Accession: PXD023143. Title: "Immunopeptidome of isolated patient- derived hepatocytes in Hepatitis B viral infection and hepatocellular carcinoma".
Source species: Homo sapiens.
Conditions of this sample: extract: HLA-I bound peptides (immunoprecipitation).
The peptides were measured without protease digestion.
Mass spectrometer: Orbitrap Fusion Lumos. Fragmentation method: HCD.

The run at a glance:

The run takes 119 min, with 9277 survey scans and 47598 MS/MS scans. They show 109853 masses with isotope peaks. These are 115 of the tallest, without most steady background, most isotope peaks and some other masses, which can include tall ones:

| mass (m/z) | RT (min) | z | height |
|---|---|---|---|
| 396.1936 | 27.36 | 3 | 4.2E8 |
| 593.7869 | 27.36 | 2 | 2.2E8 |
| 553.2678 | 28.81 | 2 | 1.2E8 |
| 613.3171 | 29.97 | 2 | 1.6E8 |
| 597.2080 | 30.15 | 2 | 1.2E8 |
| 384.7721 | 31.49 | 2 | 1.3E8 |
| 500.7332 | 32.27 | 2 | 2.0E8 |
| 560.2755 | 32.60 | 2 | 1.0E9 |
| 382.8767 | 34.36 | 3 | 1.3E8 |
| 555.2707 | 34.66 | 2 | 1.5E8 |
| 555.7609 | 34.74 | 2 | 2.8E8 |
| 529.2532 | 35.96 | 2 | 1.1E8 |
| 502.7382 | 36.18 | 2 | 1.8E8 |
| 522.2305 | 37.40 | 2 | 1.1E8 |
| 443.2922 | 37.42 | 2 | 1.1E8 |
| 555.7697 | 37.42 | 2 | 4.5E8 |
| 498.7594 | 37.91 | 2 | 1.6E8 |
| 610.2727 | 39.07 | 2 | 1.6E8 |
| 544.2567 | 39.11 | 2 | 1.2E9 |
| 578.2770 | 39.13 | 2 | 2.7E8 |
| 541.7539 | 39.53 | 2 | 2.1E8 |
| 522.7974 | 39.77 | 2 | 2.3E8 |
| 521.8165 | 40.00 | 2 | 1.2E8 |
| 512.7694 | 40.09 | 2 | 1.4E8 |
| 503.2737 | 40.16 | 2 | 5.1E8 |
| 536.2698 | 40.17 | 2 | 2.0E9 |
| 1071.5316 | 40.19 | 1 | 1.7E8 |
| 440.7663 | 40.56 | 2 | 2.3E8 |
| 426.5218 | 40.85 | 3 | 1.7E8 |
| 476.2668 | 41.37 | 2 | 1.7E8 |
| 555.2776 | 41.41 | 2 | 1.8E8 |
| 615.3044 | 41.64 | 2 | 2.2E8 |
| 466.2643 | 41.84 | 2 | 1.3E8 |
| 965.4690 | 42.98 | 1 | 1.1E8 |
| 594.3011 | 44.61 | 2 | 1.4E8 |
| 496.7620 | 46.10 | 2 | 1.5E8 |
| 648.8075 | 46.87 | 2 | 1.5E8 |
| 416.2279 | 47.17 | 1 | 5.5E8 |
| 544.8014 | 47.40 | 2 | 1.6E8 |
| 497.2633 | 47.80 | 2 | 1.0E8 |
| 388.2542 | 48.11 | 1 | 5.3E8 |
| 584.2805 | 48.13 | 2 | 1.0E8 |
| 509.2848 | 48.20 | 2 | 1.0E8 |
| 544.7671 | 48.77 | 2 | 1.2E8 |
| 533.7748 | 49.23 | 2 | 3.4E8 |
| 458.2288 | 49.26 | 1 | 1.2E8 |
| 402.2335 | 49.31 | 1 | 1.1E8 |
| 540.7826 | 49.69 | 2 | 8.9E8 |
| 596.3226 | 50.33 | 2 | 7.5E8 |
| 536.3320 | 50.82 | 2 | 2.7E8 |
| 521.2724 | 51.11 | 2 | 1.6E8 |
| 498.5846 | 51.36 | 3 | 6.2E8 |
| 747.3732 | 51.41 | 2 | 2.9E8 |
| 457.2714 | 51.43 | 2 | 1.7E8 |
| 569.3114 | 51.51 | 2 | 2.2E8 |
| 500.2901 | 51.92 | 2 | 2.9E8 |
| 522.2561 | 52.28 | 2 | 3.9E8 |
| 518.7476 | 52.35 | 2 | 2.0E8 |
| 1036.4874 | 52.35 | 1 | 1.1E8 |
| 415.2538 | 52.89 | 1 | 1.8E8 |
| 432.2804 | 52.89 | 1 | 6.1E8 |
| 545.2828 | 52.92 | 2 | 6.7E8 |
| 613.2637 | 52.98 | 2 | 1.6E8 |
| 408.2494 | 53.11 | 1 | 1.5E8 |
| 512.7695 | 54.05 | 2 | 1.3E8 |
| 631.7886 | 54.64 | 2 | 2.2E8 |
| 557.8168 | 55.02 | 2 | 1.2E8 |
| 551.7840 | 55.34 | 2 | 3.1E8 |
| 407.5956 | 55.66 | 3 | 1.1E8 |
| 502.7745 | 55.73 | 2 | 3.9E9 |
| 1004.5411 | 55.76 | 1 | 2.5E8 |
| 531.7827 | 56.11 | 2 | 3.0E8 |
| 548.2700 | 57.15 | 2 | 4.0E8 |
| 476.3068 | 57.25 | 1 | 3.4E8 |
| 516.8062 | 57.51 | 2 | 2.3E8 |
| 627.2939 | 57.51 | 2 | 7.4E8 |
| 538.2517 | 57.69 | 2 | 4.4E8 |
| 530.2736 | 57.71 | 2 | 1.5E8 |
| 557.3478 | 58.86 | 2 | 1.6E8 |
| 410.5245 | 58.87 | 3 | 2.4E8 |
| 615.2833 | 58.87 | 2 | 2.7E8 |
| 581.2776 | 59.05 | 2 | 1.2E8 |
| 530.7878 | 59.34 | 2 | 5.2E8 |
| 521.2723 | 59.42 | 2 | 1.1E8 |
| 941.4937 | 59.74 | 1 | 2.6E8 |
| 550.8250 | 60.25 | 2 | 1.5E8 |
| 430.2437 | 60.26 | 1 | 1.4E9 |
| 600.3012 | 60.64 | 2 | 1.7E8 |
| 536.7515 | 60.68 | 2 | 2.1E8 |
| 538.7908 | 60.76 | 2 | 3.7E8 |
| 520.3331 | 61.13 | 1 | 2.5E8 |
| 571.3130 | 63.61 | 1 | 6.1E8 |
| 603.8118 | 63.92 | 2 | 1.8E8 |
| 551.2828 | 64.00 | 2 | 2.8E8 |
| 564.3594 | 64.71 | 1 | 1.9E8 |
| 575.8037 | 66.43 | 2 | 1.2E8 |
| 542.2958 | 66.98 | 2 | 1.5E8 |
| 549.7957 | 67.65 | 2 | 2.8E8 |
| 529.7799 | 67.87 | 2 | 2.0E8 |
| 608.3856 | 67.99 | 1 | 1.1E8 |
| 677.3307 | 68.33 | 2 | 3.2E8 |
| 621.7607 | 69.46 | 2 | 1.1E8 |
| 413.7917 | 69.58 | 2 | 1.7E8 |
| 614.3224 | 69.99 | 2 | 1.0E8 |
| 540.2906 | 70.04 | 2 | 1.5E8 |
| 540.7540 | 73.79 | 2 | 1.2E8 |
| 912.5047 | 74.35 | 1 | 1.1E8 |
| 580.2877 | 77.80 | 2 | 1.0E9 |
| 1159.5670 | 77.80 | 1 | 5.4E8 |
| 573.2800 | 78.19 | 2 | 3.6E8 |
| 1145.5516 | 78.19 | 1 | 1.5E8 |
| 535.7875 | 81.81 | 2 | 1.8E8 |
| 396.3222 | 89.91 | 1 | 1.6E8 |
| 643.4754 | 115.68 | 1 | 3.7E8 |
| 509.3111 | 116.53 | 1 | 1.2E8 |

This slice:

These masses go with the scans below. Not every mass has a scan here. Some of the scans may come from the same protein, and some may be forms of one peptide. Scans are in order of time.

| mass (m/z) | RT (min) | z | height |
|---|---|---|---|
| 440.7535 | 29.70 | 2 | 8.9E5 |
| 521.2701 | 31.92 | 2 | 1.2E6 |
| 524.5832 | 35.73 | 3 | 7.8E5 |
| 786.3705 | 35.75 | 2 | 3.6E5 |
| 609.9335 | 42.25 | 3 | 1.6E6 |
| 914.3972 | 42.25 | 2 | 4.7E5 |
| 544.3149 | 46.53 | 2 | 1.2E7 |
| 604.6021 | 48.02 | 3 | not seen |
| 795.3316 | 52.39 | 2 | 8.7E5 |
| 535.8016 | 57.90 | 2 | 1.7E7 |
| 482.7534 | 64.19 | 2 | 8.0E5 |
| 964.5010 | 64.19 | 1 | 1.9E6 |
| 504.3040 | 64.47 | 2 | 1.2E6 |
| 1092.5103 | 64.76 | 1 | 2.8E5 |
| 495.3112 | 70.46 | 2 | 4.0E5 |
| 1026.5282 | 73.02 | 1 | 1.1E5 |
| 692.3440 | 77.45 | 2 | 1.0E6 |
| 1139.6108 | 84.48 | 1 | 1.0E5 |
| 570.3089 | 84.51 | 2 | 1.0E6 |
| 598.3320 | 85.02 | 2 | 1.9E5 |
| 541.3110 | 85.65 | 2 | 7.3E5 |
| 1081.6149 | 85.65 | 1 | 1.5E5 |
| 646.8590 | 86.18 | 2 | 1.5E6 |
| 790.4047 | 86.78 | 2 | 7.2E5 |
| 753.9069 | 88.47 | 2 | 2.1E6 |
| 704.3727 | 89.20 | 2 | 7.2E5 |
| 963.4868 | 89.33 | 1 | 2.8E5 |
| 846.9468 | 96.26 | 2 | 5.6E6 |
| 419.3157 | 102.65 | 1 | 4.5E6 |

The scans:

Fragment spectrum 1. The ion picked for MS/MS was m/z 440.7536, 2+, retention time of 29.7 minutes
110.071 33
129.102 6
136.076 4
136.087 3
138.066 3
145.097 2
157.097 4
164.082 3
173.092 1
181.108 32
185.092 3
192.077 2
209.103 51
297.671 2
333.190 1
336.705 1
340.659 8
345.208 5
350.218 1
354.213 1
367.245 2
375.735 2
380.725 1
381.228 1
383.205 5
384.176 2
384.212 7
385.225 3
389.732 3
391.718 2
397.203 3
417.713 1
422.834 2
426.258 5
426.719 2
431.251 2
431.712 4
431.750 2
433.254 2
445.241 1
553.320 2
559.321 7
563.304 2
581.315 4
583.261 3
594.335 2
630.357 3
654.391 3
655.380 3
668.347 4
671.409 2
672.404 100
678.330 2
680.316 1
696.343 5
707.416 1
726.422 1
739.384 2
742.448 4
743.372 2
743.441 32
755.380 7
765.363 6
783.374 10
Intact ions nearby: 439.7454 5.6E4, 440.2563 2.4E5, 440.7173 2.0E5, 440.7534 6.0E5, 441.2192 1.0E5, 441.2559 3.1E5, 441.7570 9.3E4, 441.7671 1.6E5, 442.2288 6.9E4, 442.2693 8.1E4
Ranking:
1. HAPIRSSL (highly likely)
Protein: E3 ubiquitin-protein ligase MYCBP2 (MYCBP2, O75592)
Peak identities: y6 at 672.404 | y6++ at 336.705 | y7 at 743.441 | b2 at 209.103 | y4-NH3 at 445.241 | y6-H2O at 654.391 | y6-NH3 at 655.380 | y7-NH3 at 726.422 | a2 at 181.108 | parent-H2O++ at 431.750 | internal PIR at 367.245 | H immonium at 110.071

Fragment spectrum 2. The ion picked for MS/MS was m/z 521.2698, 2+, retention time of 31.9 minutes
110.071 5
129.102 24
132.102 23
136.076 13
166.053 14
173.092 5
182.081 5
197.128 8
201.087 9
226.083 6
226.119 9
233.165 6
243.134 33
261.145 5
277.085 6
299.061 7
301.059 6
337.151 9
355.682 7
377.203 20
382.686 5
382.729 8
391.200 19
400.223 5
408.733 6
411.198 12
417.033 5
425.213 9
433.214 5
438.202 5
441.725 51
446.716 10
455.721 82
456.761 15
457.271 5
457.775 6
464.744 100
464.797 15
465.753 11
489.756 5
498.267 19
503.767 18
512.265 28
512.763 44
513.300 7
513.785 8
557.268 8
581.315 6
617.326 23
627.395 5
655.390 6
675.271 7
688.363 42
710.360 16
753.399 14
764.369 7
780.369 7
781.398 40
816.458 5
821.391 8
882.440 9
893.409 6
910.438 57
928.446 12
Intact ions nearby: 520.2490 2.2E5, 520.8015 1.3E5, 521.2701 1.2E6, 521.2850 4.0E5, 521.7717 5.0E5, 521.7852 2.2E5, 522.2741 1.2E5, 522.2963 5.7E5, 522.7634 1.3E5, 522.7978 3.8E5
Ranking:
1. (-17.03)-QNKAREAEL (almost certain)
Protein: SWI/SNF-related matrix-associated actin-dependent regulator of chromatin subfamily E member 1-related (HMG20B, Q9P0W2)
Peak identities: y1 at 132.102 | y2 at 261.145 | y5 at 617.326 | y6 at 688.363 | y7 at 816.458 | y7++ at 408.733 | y8++ at 465.753 | b2 at 226.083 | b4 at 425.213 | b5 at 581.315 | b6 at 710.360 | b6++ at 355.682 | b7 at 781.398 | b7++ at 391.200 | b8 at 910.438 | b8++ at 455.721 | y2-H2O at 243.134 | y7-NH3++ at 400.223 | b3-NH3 at 337.151 | b7-NH3 at 764.369 | b7-NH3++ at 382.686 | b8-NH3 at 893.409 | b8-H2O++ at 446.716 | a7 at 753.399 | a8 at 882.440 | parent-H2O++ at 512.265 | internal EA-CO at 173.092 | internal EA at 201.087

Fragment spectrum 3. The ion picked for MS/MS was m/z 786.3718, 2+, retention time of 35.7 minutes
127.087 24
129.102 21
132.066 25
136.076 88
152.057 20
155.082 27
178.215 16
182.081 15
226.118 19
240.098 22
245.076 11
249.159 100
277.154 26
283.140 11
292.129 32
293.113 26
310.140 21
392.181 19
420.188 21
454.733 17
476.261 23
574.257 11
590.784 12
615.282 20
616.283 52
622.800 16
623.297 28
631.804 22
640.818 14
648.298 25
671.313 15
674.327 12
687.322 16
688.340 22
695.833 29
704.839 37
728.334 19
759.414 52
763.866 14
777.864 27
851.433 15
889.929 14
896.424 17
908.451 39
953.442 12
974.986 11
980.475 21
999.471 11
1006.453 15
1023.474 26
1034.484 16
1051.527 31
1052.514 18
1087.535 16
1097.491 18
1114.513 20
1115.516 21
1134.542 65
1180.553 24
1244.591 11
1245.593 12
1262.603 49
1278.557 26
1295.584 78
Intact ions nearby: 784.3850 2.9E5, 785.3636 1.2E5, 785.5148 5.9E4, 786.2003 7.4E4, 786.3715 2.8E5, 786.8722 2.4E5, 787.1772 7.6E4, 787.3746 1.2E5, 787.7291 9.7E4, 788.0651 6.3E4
Ranking:
1. YLDEAEREKQQY (almost certain)
Protein: SWI/SNF-related matrix-associated actin-dependent regulator of chromatin subfamily E member 1-related (HMG20B, Q9P0W2)
Peak identities: y1 at 182.081 | y2 at 310.140 | y6 at 851.433 | y7 at 980.475 | y8 at 1051.527 | y9 at 1180.553 | y9++ at 590.784 | y10 at 1295.584 | y10++ at 648.298 | y11++ at 704.839 | b2 at 277.154 | b3 at 392.181 | b8 at 1006.453 | b9 at 1134.542 | b10 at 1262.603 | b10++ at 631.804 | b11++ at 695.833 | y2-H2O at 292.129 | y2-NH3 at 293.113 | y3-H2O at 420.188 | y8-NH3 at 1034.484 | y10-NH3 at 1278.557 | b5-H2O at 574.257 | b10-H2O at 1244.591 | b10-H2O++ at 622.800 | b10-NH3++ at 623.297 | b11-NH3++ at 687.322 | a2 at 249.159 | parent-NH3++ at 777.864 | internal DE at 245.076 | Y immonium at 136.076 | b10-H2O isotope at 1245.593

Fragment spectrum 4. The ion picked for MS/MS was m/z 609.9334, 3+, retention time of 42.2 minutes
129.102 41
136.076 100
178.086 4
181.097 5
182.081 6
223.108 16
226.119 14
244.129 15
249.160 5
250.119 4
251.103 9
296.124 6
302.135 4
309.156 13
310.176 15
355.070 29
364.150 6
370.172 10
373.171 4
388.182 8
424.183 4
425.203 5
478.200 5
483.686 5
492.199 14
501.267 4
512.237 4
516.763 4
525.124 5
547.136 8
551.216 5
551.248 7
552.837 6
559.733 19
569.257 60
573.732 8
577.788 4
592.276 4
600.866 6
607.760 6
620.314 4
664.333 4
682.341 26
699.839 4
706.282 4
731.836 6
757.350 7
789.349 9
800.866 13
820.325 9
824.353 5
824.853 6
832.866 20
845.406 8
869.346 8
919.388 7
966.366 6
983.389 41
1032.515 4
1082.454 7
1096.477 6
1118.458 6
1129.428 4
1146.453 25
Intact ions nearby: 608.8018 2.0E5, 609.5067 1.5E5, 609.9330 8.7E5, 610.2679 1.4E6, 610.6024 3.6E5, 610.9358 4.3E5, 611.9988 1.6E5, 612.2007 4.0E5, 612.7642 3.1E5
Ranking:
1. YSDM(+15.99)REANYIGSDKY (almost certain)
Protein: Serum amyloid A-2 protein (SAA2, P0DJI9) (or a close relative)
Peak identities: y1 at 182.081 | y2 at 310.176 | y3 at 425.203 | y4 at 512.237 | y5 at 569.257 | y6 at 682.341 | y7 at 845.406 | y12++ at 731.836 | y13++ at 789.349 | y14++ at 832.866 | b2 at 251.103 | b7 at 869.346 | b8 at 983.389 | b8++ at 492.199 | b9 at 1146.453 | b9++ at 573.732 | y5-H2O at 551.248 | y6-H2O at 664.333 | y12-CH4SO++ at 699.839 | y13-CH4SO++ at 757.350 | y14-CH4SO++ at 800.866 | y14-NH3++ at 824.353 | b8-CH4SO at 919.388 | b8-NH3 at 966.366 | b8-NH3++ at 483.686 | b9-CH4SO at 1082.454 | b9-NH3 at 1129.428 | a2 at 223.108 | a9 at 1118.458 | internal DK at 244.129 | internal IGSD at 373.171 | internal GSDK at 388.182 | Y immonium at 136.076 | y14-NH3++ isotope at 824.853

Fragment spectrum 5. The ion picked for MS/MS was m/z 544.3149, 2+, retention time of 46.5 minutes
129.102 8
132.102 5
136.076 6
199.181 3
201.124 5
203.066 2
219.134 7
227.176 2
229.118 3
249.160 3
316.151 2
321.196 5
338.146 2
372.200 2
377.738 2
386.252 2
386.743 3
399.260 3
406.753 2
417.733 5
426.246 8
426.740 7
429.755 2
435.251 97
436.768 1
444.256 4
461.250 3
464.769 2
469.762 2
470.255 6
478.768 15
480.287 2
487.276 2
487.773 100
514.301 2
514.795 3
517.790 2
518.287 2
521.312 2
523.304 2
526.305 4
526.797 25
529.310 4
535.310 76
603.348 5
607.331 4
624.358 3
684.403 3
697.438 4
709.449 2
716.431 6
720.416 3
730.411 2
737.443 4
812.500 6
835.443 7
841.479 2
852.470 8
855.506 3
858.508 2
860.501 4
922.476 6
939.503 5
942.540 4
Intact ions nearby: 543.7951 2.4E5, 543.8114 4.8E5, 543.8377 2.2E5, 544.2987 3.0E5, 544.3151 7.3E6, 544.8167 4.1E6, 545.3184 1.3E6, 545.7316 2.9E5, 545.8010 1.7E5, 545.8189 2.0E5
Ranking:
1. QSRIRIDSL (almost certain)
Protein: Prelamin-A/C (LMNA, P02545)
Peak identities: y1 at 132.102 | y2 at 219.134 | y5 at 603.348 | y6 at 716.431 | y7++ at 436.768 | y8++ at 480.287 | b3 at 372.200 | b5++ at 321.196 | b6++ at 377.738 | b7++ at 435.251 | b8++ at 478.768 | y2-H2O at 201.124 | y3-H2O at 316.151 | y7-NH3 at 855.506 | y8-NH3 at 942.540 | b5-NH3 at 624.358 | b6-NH3 at 737.443 | b7-NH3 at 852.470 | b7-H2O++ at 426.246 | b7-NH3++ at 426.740 | b8-NH3 at 939.503 | b8-H2O++ at 469.762 | b8-NH3++ at 470.255 | parent-H2O++ at 535.310 | internal DS at 203.066 | internal ID at 229.118

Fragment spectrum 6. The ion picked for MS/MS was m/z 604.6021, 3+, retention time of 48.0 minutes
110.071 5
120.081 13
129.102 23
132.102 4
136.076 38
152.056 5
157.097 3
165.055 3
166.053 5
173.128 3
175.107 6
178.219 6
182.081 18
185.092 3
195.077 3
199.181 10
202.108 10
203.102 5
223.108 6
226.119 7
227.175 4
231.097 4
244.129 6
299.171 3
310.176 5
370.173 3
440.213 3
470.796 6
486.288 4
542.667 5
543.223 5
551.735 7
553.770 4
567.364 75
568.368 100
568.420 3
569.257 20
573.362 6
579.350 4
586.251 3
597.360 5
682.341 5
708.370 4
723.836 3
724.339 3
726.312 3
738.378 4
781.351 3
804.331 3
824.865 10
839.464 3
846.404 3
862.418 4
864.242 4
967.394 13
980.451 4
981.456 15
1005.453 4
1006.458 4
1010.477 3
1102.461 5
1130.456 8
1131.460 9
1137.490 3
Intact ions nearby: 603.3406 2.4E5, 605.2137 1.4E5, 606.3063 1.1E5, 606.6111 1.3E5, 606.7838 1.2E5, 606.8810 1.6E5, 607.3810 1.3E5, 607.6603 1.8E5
Relative to scan 4, the neutral mass is about 15.99 Da lighter. Shared peaks include that scan's y1, y2, y5 and y6. Shifted by that mass, divided by the ion's charge: scan 4's b8 to 967.394, b9 to 1130.456, y12++ to 723.836, y13++ to 781.351, y14++ to 824.865.
Ranking:
1. YSDMREANYIGSDKY (almost certain)
Protein: Serum amyloid A-2 protein (SAA2, P0DJI9) (or a close relative)
Peak identities: y1 at 182.081 | y2 at 310.176 | y5 at 569.257 | y6 at 682.341 | y12++ at 723.836 | y13++ at 781.351 | y14++ at 824.865 | b8 at 967.394 | b9 at 1130.456 | a2 at 223.108 | a9 at 1102.461 | Y immonium at 136.076 | y12++ isotope at 724.339 | b9 isotope at 1131.460

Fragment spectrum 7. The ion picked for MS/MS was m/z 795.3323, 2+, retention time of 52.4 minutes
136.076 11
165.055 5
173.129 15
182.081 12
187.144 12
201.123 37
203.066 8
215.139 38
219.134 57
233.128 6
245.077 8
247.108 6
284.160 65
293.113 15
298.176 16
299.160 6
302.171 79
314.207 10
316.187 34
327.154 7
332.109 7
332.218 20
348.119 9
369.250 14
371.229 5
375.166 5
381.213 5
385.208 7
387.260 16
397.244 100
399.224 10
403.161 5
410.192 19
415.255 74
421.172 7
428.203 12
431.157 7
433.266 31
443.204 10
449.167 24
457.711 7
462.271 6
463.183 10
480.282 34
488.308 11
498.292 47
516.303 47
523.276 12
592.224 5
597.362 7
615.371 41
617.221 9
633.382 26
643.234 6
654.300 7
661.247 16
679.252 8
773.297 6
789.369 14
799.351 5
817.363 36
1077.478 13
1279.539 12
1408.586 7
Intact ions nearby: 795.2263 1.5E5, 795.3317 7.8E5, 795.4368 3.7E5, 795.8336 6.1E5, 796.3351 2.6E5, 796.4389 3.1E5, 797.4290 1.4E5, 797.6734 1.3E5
Ranking:
1. FASHPNYPYSDEY (highly likely)
Protein: Aldo-keto reductase family 1 member C3 (AKR1C3, P42330)
Peak identities: y1 at 182.081 | y6 at 773.297 | b4 at 443.204 | b6 at 654.300 | b7 at 817.363 | b8++ at 457.711 | b9 at 1077.478 | b11 at 1279.539 | b12 at 1408.586 | y2-H2O at 293.113 | b7-H2O at 799.351 | a7 at 789.369 | Y immonium at 136.076

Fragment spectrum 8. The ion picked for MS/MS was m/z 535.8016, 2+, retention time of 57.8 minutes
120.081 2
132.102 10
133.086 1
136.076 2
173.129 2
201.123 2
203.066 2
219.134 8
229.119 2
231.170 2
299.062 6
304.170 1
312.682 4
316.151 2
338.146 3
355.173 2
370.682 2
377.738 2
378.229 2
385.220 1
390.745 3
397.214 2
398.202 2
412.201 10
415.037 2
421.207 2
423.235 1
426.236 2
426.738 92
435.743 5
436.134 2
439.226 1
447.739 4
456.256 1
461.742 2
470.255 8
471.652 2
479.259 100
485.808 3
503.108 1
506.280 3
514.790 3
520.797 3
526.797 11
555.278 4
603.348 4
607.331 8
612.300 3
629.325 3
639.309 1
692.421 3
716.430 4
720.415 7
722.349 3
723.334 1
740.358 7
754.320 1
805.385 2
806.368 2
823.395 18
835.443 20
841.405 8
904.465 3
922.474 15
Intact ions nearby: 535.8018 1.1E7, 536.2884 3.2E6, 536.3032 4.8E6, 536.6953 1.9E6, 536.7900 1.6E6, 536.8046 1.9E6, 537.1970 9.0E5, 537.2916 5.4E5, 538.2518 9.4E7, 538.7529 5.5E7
Compared with scan 5, this peptide measures about 17.03 Da lighter. The peaks in common include that scan's y1, y2, y5 and y6. Moved by the same mass, divided by the ion's charge: scan 5's b3 to 355.173, b5++ to 312.682, b7++ to 426.738, b8++ to 470.255.
Ranking:
1. (-17.03)-QSRIRIDSL (almost certain)
Protein: Prelamin-A/C (LMNA, P02545)
Peak identities: y1 at 132.102 | y2 at 219.134 | y5 at 603.348 | y6 at 716.430 | b3 at 355.173 | b5++ at 312.682 | b7++ at 426.738 | b8++ at 470.255 | y2-H2O at 201.123 | y3-H2O at 316.151 | b3-NH3 at 338.146 | b5-NH3 at 607.331 | b5-NH3++ at 304.170 | b6-NH3 at 720.415 | b7-NH3 at 835.443 | b8-NH3 at 922.474 | b8-NH3++ at 461.742 | parent-H2O++ at 526.797 | internal DS at 203.066 | internal ID at 229.119 | internal RID at 385.220

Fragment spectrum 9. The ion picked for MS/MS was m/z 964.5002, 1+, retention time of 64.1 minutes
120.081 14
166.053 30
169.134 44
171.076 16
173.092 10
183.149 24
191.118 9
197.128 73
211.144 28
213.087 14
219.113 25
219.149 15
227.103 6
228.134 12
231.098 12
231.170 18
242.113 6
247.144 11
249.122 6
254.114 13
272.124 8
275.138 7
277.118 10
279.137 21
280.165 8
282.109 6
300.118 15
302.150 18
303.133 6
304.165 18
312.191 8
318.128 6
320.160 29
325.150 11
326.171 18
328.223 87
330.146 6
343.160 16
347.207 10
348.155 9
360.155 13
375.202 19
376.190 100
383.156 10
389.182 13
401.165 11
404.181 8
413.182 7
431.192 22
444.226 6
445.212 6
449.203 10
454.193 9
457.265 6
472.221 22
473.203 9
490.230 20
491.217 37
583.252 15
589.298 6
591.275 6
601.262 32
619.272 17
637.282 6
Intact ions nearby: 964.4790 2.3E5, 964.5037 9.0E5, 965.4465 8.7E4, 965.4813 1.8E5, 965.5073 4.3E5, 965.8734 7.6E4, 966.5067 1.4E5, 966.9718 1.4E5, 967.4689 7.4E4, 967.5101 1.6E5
Ranking:
1. FATSTEPVL (almost certain)
Protein: E3 ubiquitin-protein ligase MYCBP2 (MYCBP2, O75592)
Peak identities: y2 at 231.170 | y3 at 328.223 | y4 at 457.265 | b2 at 219.113 | b3 at 320.160 | b6 at 637.282 | b4-H2O at 389.182 | b5-H2O at 490.230 | b6-H2O at 619.272 | a2 at 191.118 | internal STE-H2O at 300.118 | internal STE at 318.128 | internal EPV at 326.171 | F immonium at 120.081

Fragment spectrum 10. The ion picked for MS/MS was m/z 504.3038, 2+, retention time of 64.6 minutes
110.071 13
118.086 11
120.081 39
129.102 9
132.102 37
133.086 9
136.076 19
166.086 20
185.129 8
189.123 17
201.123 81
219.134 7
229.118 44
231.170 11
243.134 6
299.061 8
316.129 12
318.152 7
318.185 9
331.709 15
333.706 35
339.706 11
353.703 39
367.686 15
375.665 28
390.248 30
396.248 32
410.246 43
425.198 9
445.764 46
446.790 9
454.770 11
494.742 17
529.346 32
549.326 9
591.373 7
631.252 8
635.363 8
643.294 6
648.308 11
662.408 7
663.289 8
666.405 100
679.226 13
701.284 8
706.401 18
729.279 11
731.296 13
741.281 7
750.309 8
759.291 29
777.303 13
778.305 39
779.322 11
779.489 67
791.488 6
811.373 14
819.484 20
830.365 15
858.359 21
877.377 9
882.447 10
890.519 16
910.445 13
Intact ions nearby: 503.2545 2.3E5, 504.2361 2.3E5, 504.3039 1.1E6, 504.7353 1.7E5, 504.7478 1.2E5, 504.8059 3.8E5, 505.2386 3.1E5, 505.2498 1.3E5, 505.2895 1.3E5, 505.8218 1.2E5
Ranking:
1. DLLHRALAV (almost certain)
Protein: E3 ubiquitin-protein ligase MYCBP2 (MYCBP2, O75592)
Peak identities: y1 at 118.086 | y2 at 189.123 | y5 at 529.346 | y6 at 666.405 | y6++ at 333.706 | y7 at 779.489 | y7++ at 390.248 | y8++ at 446.790 | b2 at 229.118 | b5 at 635.363 | b5++ at 318.185 | b6 at 706.401 | b6++ at 353.703 | b7 at 819.484 | b7++ at 410.246 | b8 at 890.519 | b8++ at 445.764 | a2 at 201.123 | a7 at 791.488 | internal AL at 185.129 | H immonium at 110.071

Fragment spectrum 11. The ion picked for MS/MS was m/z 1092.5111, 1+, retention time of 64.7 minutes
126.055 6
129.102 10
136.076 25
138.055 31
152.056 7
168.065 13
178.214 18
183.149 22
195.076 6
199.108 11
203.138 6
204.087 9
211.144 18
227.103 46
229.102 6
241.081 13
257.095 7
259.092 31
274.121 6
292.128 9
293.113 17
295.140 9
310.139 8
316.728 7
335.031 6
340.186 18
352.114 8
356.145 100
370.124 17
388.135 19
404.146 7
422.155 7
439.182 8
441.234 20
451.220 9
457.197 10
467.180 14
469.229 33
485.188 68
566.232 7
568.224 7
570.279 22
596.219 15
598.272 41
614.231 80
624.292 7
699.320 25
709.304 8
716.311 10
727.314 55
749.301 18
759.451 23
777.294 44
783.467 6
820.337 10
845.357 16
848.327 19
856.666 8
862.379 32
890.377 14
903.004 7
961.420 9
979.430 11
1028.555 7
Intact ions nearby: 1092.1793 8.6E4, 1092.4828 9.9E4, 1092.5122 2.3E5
Ranking:
1. LPEEEEYAL (almost certain)
Protein: Lysine-specific demethylase 5A (KDM5A, P29375)
Peak identities: y2 at 203.138 | y5 at 624.292 | y8 at 979.430 | b2 at 211.144 | b3 at 340.186 | b4 at 469.229 | b5 at 598.272 | b6 at 727.314 | b7 at 890.377 | b8 at 961.420 | b4-H2O at 451.220 | b6-H2O at 709.304 | a2 at 183.149 | a4 at 441.234 | a5 at 570.279 | a6 at 699.320 | a7 at 862.379 | internal PEE at 356.145 | internal EEE-H2O at 370.124 | internal EEE at 388.135 | internal EEY-H2O at 404.146 | internal EEY at 422.155 | internal PEEE at 485.188 | internal PEEEE at 614.231 | internal PEEEEY at 777.294 | Y immonium at 136.076

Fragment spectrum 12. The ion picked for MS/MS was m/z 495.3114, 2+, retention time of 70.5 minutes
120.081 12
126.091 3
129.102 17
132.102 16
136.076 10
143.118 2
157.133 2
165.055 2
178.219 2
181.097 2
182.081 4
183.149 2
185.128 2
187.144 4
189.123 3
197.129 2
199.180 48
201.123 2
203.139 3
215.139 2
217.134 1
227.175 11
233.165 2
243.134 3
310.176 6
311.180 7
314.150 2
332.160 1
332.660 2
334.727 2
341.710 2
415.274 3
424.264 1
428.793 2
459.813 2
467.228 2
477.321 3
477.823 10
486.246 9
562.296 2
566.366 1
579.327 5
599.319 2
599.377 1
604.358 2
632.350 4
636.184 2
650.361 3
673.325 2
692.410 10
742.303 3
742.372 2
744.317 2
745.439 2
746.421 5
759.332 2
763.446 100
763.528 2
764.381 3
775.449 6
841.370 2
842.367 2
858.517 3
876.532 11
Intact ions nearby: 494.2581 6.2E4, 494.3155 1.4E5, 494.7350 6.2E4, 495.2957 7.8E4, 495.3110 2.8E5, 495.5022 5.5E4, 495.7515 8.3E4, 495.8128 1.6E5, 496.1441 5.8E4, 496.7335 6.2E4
Ranking:
1. LIALRYQL (highly likely)
Protein: Aldo-keto reductase family 1 member C3 (AKR1C3, P42330) (or a close relative)
Peak identities: y1 at 132.102 | y4 at 579.327 | y5 at 692.410 | y6 at 763.446 | y7 at 876.532 | b2 at 227.175 | b7 at 858.517 | y2-NH3 at 243.134 | y4-NH3 at 562.296 | y6-NH3 at 746.421 | a2 at 199.180 | internal IA-CO at 157.133 | internal IA at 185.128 | Y immonium at 136.076

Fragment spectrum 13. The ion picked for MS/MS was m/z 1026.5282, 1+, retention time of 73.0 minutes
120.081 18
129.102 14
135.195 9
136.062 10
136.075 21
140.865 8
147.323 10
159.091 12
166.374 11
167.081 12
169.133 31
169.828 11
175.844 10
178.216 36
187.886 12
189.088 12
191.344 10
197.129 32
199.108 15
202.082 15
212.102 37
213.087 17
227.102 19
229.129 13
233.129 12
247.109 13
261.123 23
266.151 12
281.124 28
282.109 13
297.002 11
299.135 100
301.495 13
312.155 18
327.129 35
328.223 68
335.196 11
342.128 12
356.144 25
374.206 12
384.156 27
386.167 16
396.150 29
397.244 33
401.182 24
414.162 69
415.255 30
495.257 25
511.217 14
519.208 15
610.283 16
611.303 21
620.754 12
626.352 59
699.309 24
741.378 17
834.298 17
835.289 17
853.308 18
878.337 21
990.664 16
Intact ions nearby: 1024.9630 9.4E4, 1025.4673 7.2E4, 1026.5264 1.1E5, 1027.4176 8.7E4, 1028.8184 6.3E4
Ranking:
1. WVDPNSPVL (almost certain)
Protein: Aldo-keto reductase family 1 member C3 (AKR1C3, P42330) (or a close relative)
Peak identities: y3 at 328.223 | y4 at 415.255 | y6 at 626.352 | y7 at 741.378 | b3 at 401.182 | b6 at 699.309 | y4-H2O at 397.244 | internal PNS-H2O at 281.124 | internal PNS at 299.135 | internal VDP at 312.155 | internal DPN at 327.129 | internal DPNS at 414.162 | internal PNSPV at 495.257 | W immonium at 159.091

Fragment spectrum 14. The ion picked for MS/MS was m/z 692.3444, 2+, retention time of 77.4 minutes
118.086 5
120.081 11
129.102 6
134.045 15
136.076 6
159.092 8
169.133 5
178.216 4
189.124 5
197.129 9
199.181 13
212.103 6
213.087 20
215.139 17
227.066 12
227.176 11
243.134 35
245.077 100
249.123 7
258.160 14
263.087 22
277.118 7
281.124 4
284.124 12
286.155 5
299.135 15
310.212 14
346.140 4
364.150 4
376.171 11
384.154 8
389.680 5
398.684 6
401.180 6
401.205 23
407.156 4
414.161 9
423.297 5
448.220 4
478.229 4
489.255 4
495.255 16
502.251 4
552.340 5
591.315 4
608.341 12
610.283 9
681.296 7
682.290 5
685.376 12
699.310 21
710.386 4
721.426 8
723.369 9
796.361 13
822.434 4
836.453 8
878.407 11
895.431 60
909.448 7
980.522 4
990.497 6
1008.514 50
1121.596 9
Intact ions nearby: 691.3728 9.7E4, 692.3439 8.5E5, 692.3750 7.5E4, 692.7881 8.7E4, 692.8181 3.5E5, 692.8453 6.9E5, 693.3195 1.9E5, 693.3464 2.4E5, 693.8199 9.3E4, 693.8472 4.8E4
Compared with scan 13, this peptide measures about 357.15 Da heavier. The peaks in common include that scan's b3 and b6. Shifted by that mass: scan 13's y3 to 685.376 (y6 here).
Ranking:
1. WVDPNSPVLLED (almost certain)
Protein: Aldo-keto reductase family 1 member C3 (AKR1C3, P42330) (or a close relative)
Peak identities: y1 at 134.045 | y2 at 263.087 | y3 at 376.171 | y4 at 489.255 | y6 at 685.376 | b2 at 286.155 | b3 at 401.180 | b6 at 699.310 | b7 at 796.361 | b8 at 895.431 | b9 at 1008.514 | b10 at 1121.596 | y2-H2O at 245.077 | b6-H2O at 681.296 | b8-NH3 at 878.407 | b9-H2O at 990.497 | a2 at 258.160 | a9 at 980.522 | internal PV-CO at 169.133 | internal PV at 197.129 | internal LL-CO at 199.181 | internal PN at 212.103 | internal DP at 213.087 | internal LE-CO at 215.139 | internal LL at 227.176 | internal LE at 243.134 | internal PNS-H2O at 281.124 | internal PNS at 299.135 | internal PVL at 310.212 | internal DPNS at 414.161 | internal PVLL at 423.297 | internal PNSPV at 495.255 | internal PVLLE at 552.340 | internal PNSPVL at 608.341 | W immonium at 159.092

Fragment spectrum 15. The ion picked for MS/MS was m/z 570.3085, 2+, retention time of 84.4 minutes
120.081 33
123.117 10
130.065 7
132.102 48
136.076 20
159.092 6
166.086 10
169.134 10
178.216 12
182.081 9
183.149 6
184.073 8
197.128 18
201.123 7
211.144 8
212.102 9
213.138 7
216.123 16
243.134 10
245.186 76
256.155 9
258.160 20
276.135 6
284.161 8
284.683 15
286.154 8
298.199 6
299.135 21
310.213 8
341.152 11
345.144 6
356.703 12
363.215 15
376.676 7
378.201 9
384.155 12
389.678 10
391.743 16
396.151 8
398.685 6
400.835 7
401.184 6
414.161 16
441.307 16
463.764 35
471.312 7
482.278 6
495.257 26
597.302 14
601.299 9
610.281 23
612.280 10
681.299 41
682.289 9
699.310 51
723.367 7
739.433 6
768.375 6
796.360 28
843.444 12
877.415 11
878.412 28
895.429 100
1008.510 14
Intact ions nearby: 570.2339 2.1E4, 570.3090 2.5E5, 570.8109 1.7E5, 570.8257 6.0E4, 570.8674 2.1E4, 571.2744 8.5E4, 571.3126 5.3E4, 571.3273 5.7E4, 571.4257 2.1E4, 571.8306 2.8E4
Compared with scan 13, the neutral mass is about 113.08 Da heavier. The peaks in common include that scan's b3 and b6. Shifted by that mass: scan 13's y3 to 441.307 (y4 here), y6 to 739.433 (y7 here).
Ranking:
1. WVDPNSPVLL (almost certain)
Protein: Aldo-keto reductase family 1 member C3 (AKR1C3, P42330) (or a close relative)
Peak identities: y1 at 132.102 | y2 at 245.186 | y4 at 441.307 | y7 at 739.433 | b2 at 286.154 | b3 at 401.184 | b5 at 612.280 | b6 at 699.310 | b7 at 796.360 | b8 at 895.429 | b9 at 1008.510 | b6-H2O at 681.299 | b6-NH3 at 682.289 | b8-H2O at 877.415 | b8-NH3 at 878.412 | a2 at 258.160 | internal PV-CO at 169.134 | internal PV at 197.128 | internal PN at 212.102 | internal SPV at 284.161 | internal PNS at 299.135 | internal PVL at 310.213 | internal DPNS at 414.161 | internal PNSPV at 495.257 | W immonium at 159.092

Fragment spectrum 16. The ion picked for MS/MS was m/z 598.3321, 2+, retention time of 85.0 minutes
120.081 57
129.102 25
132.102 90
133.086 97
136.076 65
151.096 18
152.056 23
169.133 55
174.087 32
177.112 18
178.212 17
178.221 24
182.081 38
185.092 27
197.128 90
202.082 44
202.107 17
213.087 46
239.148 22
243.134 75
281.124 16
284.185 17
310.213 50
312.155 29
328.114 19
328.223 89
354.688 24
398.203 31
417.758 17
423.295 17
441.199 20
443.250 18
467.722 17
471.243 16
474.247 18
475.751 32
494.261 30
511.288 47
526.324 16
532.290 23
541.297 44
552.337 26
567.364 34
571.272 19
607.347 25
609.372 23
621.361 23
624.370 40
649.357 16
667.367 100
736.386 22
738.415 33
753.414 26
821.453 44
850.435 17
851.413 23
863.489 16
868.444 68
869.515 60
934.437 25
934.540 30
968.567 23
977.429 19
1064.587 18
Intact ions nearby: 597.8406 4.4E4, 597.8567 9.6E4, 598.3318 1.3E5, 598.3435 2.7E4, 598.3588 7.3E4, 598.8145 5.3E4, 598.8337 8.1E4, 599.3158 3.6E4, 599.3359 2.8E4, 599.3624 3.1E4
Ranking:
1. NSPVLLEDPVL (almost certain)
Protein: Aldo-keto reductase family 1 member C3 (AKR1C3, P42330) (or a close relative)
Peak identities: y1 at 132.102 | y3 at 328.223 | y4 at 443.250 | b2 at 202.082 | b4 at 398.203 | b5 at 511.288 | b6 at 624.370 | b7 at 753.414 | b8 at 868.444 | y3-H2O at 310.213 | y6-H2O at 667.367 | b3-H2O at 281.124 | b5-NH3 at 494.261 | b6-NH3 at 607.347 | b7-NH3 at 736.386 | b8-H2O at 850.435 | b8-NH3 at 851.413 | a2 at 174.087 | internal DPV at 312.155 | internal PVLL at 423.295 | internal EDPV at 441.199 | internal LLED at 471.243 | internal PVLLE at 552.337

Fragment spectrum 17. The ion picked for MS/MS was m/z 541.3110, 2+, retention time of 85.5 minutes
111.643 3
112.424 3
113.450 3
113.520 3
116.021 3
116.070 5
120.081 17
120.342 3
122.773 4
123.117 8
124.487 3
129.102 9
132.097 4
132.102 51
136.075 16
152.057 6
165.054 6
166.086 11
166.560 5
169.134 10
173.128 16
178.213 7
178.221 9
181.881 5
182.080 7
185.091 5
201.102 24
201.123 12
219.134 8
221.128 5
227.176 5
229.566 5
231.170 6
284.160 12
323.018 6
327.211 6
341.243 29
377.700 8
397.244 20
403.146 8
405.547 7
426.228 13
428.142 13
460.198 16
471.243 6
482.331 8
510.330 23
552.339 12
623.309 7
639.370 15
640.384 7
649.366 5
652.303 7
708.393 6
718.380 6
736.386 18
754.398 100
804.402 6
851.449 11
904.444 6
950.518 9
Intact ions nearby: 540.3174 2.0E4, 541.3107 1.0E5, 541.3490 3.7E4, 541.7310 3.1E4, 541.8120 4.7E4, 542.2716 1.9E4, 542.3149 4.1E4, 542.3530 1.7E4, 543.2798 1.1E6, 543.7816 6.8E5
Against scan 16, the neutral mass is about 114.04 Da lighter. Shared peaks include that scan's y1. Moved by the same mass: that scan's b4 to 284.160 (b3 here), b5 to 397.244 (b4 here), b6 to 510.330 (b5 here), b7 to 639.370 (b6 here), b8 to 754.398 (b7 here).
Ranking:
1. SPVLLEDPVL (almost certain)
Protein: Aldo-keto reductase family 1 member C3 (AKR1C3, P42330) (or a close relative)
Peak identities: y1 at 132.102 | y2 at 231.170 | b2 at 185.091 | b3 at 284.160 | b4 at 397.244 | b5 at 510.330 | b6 at 639.370 | b7 at 754.398 | b8 at 851.449 | b9 at 950.518 | b7-H2O at 736.386 | a5 at 482.331 | internal LL at 227.176 | internal LLED at 471.243 | internal PVLLE at 552.339

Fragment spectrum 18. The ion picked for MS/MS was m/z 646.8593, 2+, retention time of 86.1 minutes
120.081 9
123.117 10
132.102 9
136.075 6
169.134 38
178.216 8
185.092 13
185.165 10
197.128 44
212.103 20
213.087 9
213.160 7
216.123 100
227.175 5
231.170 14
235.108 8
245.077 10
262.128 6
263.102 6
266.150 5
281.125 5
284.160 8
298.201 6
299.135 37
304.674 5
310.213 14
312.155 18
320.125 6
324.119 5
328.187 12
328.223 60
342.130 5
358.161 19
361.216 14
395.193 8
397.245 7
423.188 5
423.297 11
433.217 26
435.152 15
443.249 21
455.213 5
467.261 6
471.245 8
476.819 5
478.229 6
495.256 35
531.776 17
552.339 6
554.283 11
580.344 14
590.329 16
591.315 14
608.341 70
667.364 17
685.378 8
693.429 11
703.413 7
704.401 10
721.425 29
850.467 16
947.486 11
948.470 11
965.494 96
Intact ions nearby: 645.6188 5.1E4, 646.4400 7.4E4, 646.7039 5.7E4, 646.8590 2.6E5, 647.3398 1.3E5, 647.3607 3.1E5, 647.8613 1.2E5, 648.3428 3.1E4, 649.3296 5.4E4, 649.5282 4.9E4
Relative to scan 16, this peptide measures about 97.05 Da heavier. Shared peaks include that scan's y1, y3 and y4. Moved by the same mass: that scan's b2 to 299.135 (b3 here), b4 to 495.256 (b5 here), b5 to 608.341 (b6 here), b6 to 721.425 (b7 here), b7 to 850.467 (b8 here).
Ranking:
1. PNSPVLLEDPVL (almost certain)
Protein: Aldo-keto reductase family 1 member C3 (AKR1C3, P42330) (or a close relative)
Peak identities: y1 at 132.102 | y2 at 231.170 | y3 at 328.223 | y4 at 443.249 | y6 at 685.378 | b2 at 212.103 | b3 at 299.135 | b5 at 495.256 | b6 at 608.341 | b7 at 721.425 | b8 at 850.467 | b9 at 965.494 | y2-H2O at 213.160 | y3-H2O at 310.213 | y5-H2O at 554.283 | y6-H2O at 667.364 | b3-H2O at 281.125 | b5-NH3 at 478.229 | b6-H2O at 590.329 | b6-NH3 at 591.315 | b7-H2O at 703.413 | b7-NH3 at 704.401 | b9-H2O at 947.486 | b9-NH3 at 948.470 | a5 at 467.261 | a6 at 580.344 | a7 at 693.429 | internal PV-CO at 169.134 | internal SP at 185.092 | internal PV at 197.128 | internal DP at 213.087 | internal LL at 227.175 | internal ED at 245.077 | internal SPV-H2O at 266.150 | internal SPV at 284.160 | internal DPV at 312.155 | internal EDP-H2O at 324.119 | internal EDP at 342.130 | internal LED at 358.161 | internal SPVL at 397.245 | internal PVLL at 423.297 | internal LEDP at 455.213 | internal LLED at 471.245 | internal PVLLE at 552.339

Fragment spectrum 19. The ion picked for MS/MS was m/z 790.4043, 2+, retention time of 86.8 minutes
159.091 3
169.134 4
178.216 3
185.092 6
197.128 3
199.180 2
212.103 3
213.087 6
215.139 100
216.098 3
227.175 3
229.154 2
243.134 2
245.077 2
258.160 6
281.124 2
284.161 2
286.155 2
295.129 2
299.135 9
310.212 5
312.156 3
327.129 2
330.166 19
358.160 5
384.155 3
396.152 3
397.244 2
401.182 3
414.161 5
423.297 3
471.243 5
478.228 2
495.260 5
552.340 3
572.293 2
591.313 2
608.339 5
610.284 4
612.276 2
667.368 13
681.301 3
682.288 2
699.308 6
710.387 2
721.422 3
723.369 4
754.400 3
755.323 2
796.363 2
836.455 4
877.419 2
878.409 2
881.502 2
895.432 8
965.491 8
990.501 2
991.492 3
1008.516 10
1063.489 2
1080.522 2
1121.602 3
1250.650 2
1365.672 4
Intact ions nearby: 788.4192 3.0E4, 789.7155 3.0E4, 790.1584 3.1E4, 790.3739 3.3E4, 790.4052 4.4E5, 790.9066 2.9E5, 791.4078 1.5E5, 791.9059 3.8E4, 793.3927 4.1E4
Relative to scan 14, this peptide measures about 196.12 Da heavier. Shared peaks include that scan's b2, b3, b6, b7, b8, b9 and b10. Shifted by that mass: scan 14's y1 to 330.166 (y3 here), y3 to 572.293 (y5 here), y6 to 881.502 (y8 here).
Ranking:
1. WVDPNSPVLLEDPV (almost certain)
Protein: Aldo-keto reductase family 1 member C3 (AKR1C3, P42330) (or a close relative)
Peak identities: y2 at 215.139 | y3 at 330.166 | y5 at 572.293 | y8 at 881.502 | b2 at 286.155 | b3 at 401.182 | b5 at 612.276 | b6 at 699.308 | b7 at 796.363 | b8 at 895.432 | b9 at 1008.516 | b10 at 1121.602 | b11 at 1250.650 | b12 at 1365.672 | y2-H2O at 197.128 | y3-H2O at 312.156 | y6-H2O at 667.368 | b6-H2O at 681.301 | b6-NH3 at 682.288 | b8-H2O at 877.419 | b8-NH3 at 878.409 | b9-H2O at 990.501 | b9-NH3 at 991.492 | a2 at 258.160 | internal SP at 185.092 | internal LL-CO at 199.180 | internal PN at 212.103 | internal DP at 213.087 | internal LL at 227.175 | internal LE at 243.134 | internal ED at 245.077 | internal PNS-H2O at 281.124 | internal SPV at 284.161 | internal PNS at 299.135 | internal PVL at 310.212 | internal DPN at 327.129 | internal LED at 358.160 | internal SPVL at 397.244 | internal DPNS at 414.161 | internal PVLL at 423.297 | internal LLED at 471.243 | internal PNSPV at 495.260 | internal PVLLE at 552.340 | internal PNSPVL at 608.339 | W immonium at 159.091

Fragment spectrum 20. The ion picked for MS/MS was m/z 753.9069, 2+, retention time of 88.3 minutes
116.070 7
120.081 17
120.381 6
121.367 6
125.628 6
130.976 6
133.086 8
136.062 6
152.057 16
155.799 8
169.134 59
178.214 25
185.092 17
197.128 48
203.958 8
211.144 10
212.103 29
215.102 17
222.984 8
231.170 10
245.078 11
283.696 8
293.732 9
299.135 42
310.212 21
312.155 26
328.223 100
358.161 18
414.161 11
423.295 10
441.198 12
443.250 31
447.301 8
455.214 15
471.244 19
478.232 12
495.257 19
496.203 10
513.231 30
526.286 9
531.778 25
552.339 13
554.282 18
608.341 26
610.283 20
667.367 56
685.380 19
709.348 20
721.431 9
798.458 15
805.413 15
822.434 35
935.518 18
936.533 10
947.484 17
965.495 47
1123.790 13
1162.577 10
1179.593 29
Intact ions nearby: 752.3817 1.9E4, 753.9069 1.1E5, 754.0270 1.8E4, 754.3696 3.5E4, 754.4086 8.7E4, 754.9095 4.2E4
Relative to scan 18, this peptide measures about 214.10 Da heavier. The peaks in common include that scan's y2, y3, y4 and y6. Moved by the same mass: that scan's b3 to 513.231 (b5 here), b5 to 709.348 (b7 here), b6 to 822.434 (b8 here), b7 to 935.518 (b9 here), b9 to 1179.593 (b11 here).
Ranking:
1. VDPNSPVLLEDPVL (almost certain)
Protein: Aldo-keto reductase family 1 member C3 (AKR1C3, P42330) (or a close relative)
Peak identities: y2 at 231.170 | y3 at 328.223 | y4 at 443.250 | y6 at 685.380 | y7 at 798.458 | b2 at 215.102 | b3 at 312.155 | b5 at 513.231 | b6 at 610.283 | b7 at 709.348 | b8 at 822.434 | b9 at 935.518 | b11 at 1179.593 | y3-H2O at 310.212 | y5-H2O at 554.282 | y6-H2O at 667.367 | b5-NH3 at 496.203 | b8-NH3 at 805.413 | internal PV-CO at 169.134 | internal SP at 185.092 | internal PV at 197.128 | internal PN at 212.103 | internal ED at 245.078 | internal PNS at 299.135 | internal LED at 358.161 | internal DPNS at 414.161 | internal PVLL at 423.295 | internal EDPV at 441.198 | internal LEDP at 455.214 | internal LLED at 471.244 | internal PNSPV at 495.257 | internal PVLLE at 552.339 | internal PNSPVL at 608.341

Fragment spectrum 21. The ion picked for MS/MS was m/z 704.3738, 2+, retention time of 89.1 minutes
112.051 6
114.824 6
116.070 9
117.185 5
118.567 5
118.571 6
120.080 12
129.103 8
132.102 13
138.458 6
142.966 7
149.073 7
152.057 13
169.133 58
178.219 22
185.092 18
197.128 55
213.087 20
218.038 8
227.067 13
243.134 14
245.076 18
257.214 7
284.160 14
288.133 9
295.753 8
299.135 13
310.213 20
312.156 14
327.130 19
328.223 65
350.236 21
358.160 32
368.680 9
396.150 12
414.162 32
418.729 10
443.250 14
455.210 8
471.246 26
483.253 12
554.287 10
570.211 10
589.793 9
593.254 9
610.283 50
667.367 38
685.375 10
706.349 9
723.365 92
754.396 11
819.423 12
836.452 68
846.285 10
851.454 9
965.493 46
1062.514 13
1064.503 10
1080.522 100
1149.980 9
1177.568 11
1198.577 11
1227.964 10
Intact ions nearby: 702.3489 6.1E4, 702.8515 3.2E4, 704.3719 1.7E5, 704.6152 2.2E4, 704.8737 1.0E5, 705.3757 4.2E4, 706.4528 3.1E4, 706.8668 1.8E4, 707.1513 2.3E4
Compared with scan 20, this peptide measures about 99.07 Da lighter. Recurring here: scan 20's y3, y4 and y6. Moved by the same mass: that scan's b3 to 213.087 (b2 here), b5 to 414.162 (b4 here), b7 to 610.283 (b6 here), b8 to 723.365 (b7 here), b9 to 836.452 (b8 here).
Ranking:
1. DPNSPVLLEDPVL (almost certain)
Protein: Aldo-keto reductase family 1 member C3 (AKR1C3, P42330) (or a close relative)
Peak identities: y1 at 132.102 | y3 at 328.223 | y4 at 443.250 | y6 at 685.375 | b2 at 213.087 | b3 at 327.130 | b4 at 414.162 | b6 at 610.283 | b7 at 723.365 | b8 at 836.452 | b9 at 965.493 | b10 at 1080.522 | b11 at 1177.568 | y3-H2O at 310.213 | y5-H2O at 554.287 | y6-H2O at 667.367 | b4-H2O at 396.150 | b6-NH3 at 593.254 | b8-NH3 at 819.423 | b10-H2O at 1062.514 | a2 at 185.092 | a3 at 299.135 | internal PV-CO at 169.133 | internal PV at 197.128 | internal ED-H2O at 227.067 | internal LE at 243.134 | internal ED at 245.076 | internal SPV at 284.160 | internal DPV at 312.156 | internal LED at 358.160 | internal LEDP at 455.210 | internal LLED at 471.246

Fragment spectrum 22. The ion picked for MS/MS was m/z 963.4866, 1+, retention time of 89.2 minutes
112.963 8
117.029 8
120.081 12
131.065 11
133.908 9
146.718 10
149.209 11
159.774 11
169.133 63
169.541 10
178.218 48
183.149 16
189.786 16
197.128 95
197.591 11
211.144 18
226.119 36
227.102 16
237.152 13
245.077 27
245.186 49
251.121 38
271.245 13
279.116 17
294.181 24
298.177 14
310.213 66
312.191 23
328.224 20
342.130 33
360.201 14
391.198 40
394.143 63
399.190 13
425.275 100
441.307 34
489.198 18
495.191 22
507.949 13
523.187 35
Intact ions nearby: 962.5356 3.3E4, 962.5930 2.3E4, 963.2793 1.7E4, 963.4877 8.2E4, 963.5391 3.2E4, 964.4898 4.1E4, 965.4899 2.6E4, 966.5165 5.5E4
Ranking:
1. MFDEPVLL (highly likely)
Protein: E3 ubiquitin-protein ligase MYCBP2 (MYCBP2, O75592)
Peak identities: y2 at 245.186 | y4 at 441.307 | b2 at 279.116 | b3 at 394.143 | b4 at 523.187 | a2 at 251.121 | a4 at 495.191 | internal PVL at 310.213 | internal DEP at 342.130 | internal FDEP at 489.198 | F immonium at 120.081

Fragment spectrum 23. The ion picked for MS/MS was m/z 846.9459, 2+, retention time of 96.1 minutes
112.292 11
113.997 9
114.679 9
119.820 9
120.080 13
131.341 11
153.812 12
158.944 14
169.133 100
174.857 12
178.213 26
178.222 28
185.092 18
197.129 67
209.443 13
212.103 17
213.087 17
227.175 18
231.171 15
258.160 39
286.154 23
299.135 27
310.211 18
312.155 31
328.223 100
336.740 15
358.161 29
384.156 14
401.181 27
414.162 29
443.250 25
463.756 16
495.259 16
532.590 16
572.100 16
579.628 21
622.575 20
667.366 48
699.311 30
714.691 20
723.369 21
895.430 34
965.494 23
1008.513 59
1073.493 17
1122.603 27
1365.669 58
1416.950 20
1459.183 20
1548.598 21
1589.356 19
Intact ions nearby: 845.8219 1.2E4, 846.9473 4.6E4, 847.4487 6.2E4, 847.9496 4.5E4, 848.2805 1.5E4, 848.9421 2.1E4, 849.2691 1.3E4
Relative to scan 19, the neutral mass is about 113.08 Da heavier. Recurring here: scan 19's b2, b3, b6, b8, b9 and b12. Moved by the same mass: scan 19's y2 to 328.223 (y3 here), y3 to 443.250 (y4 here).
Ranking:
1. WVDPNSPVLLEDPVL (almost certain)
Protein: Aldo-keto reductase family 1 member C3 (AKR1C3, P42330) (or a close relative)
Peak identities: y2 at 231.171 | y3 at 328.223 | y4 at 443.250 | b2 at 286.154 | b3 at 401.181 | b6 at 699.311 | b8 at 895.430 | b9 at 1008.513 | b12 at 1365.669 | y3-H2O at 310.211 | y6-H2O at 667.366 | a2 at 258.160 | internal PNS at 299.135 | internal VDP at 312.155 | internal LED at 358.161 | internal DPNS at 414.162 | internal PNSPV at 495.259

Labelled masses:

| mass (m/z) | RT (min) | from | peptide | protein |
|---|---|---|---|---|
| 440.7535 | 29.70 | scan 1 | HAPIRSSL | MYCBP2 |
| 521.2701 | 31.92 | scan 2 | (-17.03)-QNKAREAEL | HMG20B |
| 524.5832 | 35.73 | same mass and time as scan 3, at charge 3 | YLDEAEREKQQY | HMG20B |
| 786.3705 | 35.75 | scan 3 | YLDEAEREKQQY | HMG20B |
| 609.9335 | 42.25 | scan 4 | YSDM(+15.99)REANYIGSDKY | SAA2 (or a close relative) |
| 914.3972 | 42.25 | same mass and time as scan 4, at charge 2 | YSDM(+15.99)REANYIGSDKY | SAA2 (or a close relative) |
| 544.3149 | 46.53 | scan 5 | QSRIRIDSL | LMNA |
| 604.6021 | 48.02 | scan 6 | YSDMREANYIGSDKY | SAA2 (or a close relative) |
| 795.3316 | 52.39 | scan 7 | FASHPNYPYSDEY | AKR1C3 |
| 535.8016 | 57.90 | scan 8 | (-17.03)-QSRIRIDSL | LMNA |
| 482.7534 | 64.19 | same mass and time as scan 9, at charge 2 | FATSTEPVL | MYCBP2 |
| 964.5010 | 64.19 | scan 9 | FATSTEPVL | MYCBP2 |
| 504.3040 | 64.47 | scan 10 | DLLHRALAV | MYCBP2 |
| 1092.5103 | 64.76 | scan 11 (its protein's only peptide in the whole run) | LPEEEEYAL | KDM5A (rests on one peptide) |
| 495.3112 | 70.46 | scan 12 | LIALRYQL | AKR1C3 (or a close relative) |
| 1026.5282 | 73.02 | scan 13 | WVDPNSPVL | AKR1C3 (or a close relative) |
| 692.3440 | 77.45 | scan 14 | WVDPNSPVLLED | AKR1C3 (or a close relative) |
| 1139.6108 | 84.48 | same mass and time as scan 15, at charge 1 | WVDPNSPVLL | AKR1C3 (or a close relative) |
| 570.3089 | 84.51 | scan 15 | WVDPNSPVLL | AKR1C3 (or a close relative) |
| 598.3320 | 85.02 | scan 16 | NSPVLLEDPVL | AKR1C3 (or a close relative) |
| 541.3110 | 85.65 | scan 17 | SPVLLEDPVL | AKR1C3 (or a close relative) |
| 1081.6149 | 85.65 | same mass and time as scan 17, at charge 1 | SPVLLEDPVL | AKR1C3 (or a close relative) |
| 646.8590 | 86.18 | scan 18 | PNSPVLLEDPVL | AKR1C3 (or a close relative) |
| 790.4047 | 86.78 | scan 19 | WVDPNSPVLLEDPV | AKR1C3 (or a close relative) |
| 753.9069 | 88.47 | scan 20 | VDPNSPVLLEDPVL | AKR1C3 (or a close relative) |
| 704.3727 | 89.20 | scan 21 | DPNSPVLLEDPVL | AKR1C3 (or a close relative) |
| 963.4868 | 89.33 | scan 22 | MFDEPVLL | MYCBP2 |
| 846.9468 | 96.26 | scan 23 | WVDPNSPVLLEDPVL | AKR1C3 (or a close relative) |
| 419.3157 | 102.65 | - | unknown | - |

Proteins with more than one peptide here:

- Scans 1, 9, 10 and 22: 4 peptides of E3 ubiquitin-protein ligase MYCBP2 (MYCBP2, O75592). These scans cover residues 485-493, 1318-1325, 1922-1930 and 3065-3072 of its 4678 residues.
- Scans 2 and 3: 2 peptides of SWI/SNF-related matrix-associated actin-dependent regulator of chromatin subfamily E member 1-related (HMG20B, Q9P0W2). These scans cover residues 119-130 and 195-203 of its 317 residues.
- Scans 7, 12, 13, 14, 15, 16, 17, 18, 19, 20, 21 and 23: 12 peptides of Aldo-keto reductase family 1 member C3 (AKR1C3, P42330). These scans cover residues 227-241, 254-261 and 311-323 of its 323 residues. 11 of the peptides could also come from a close relative.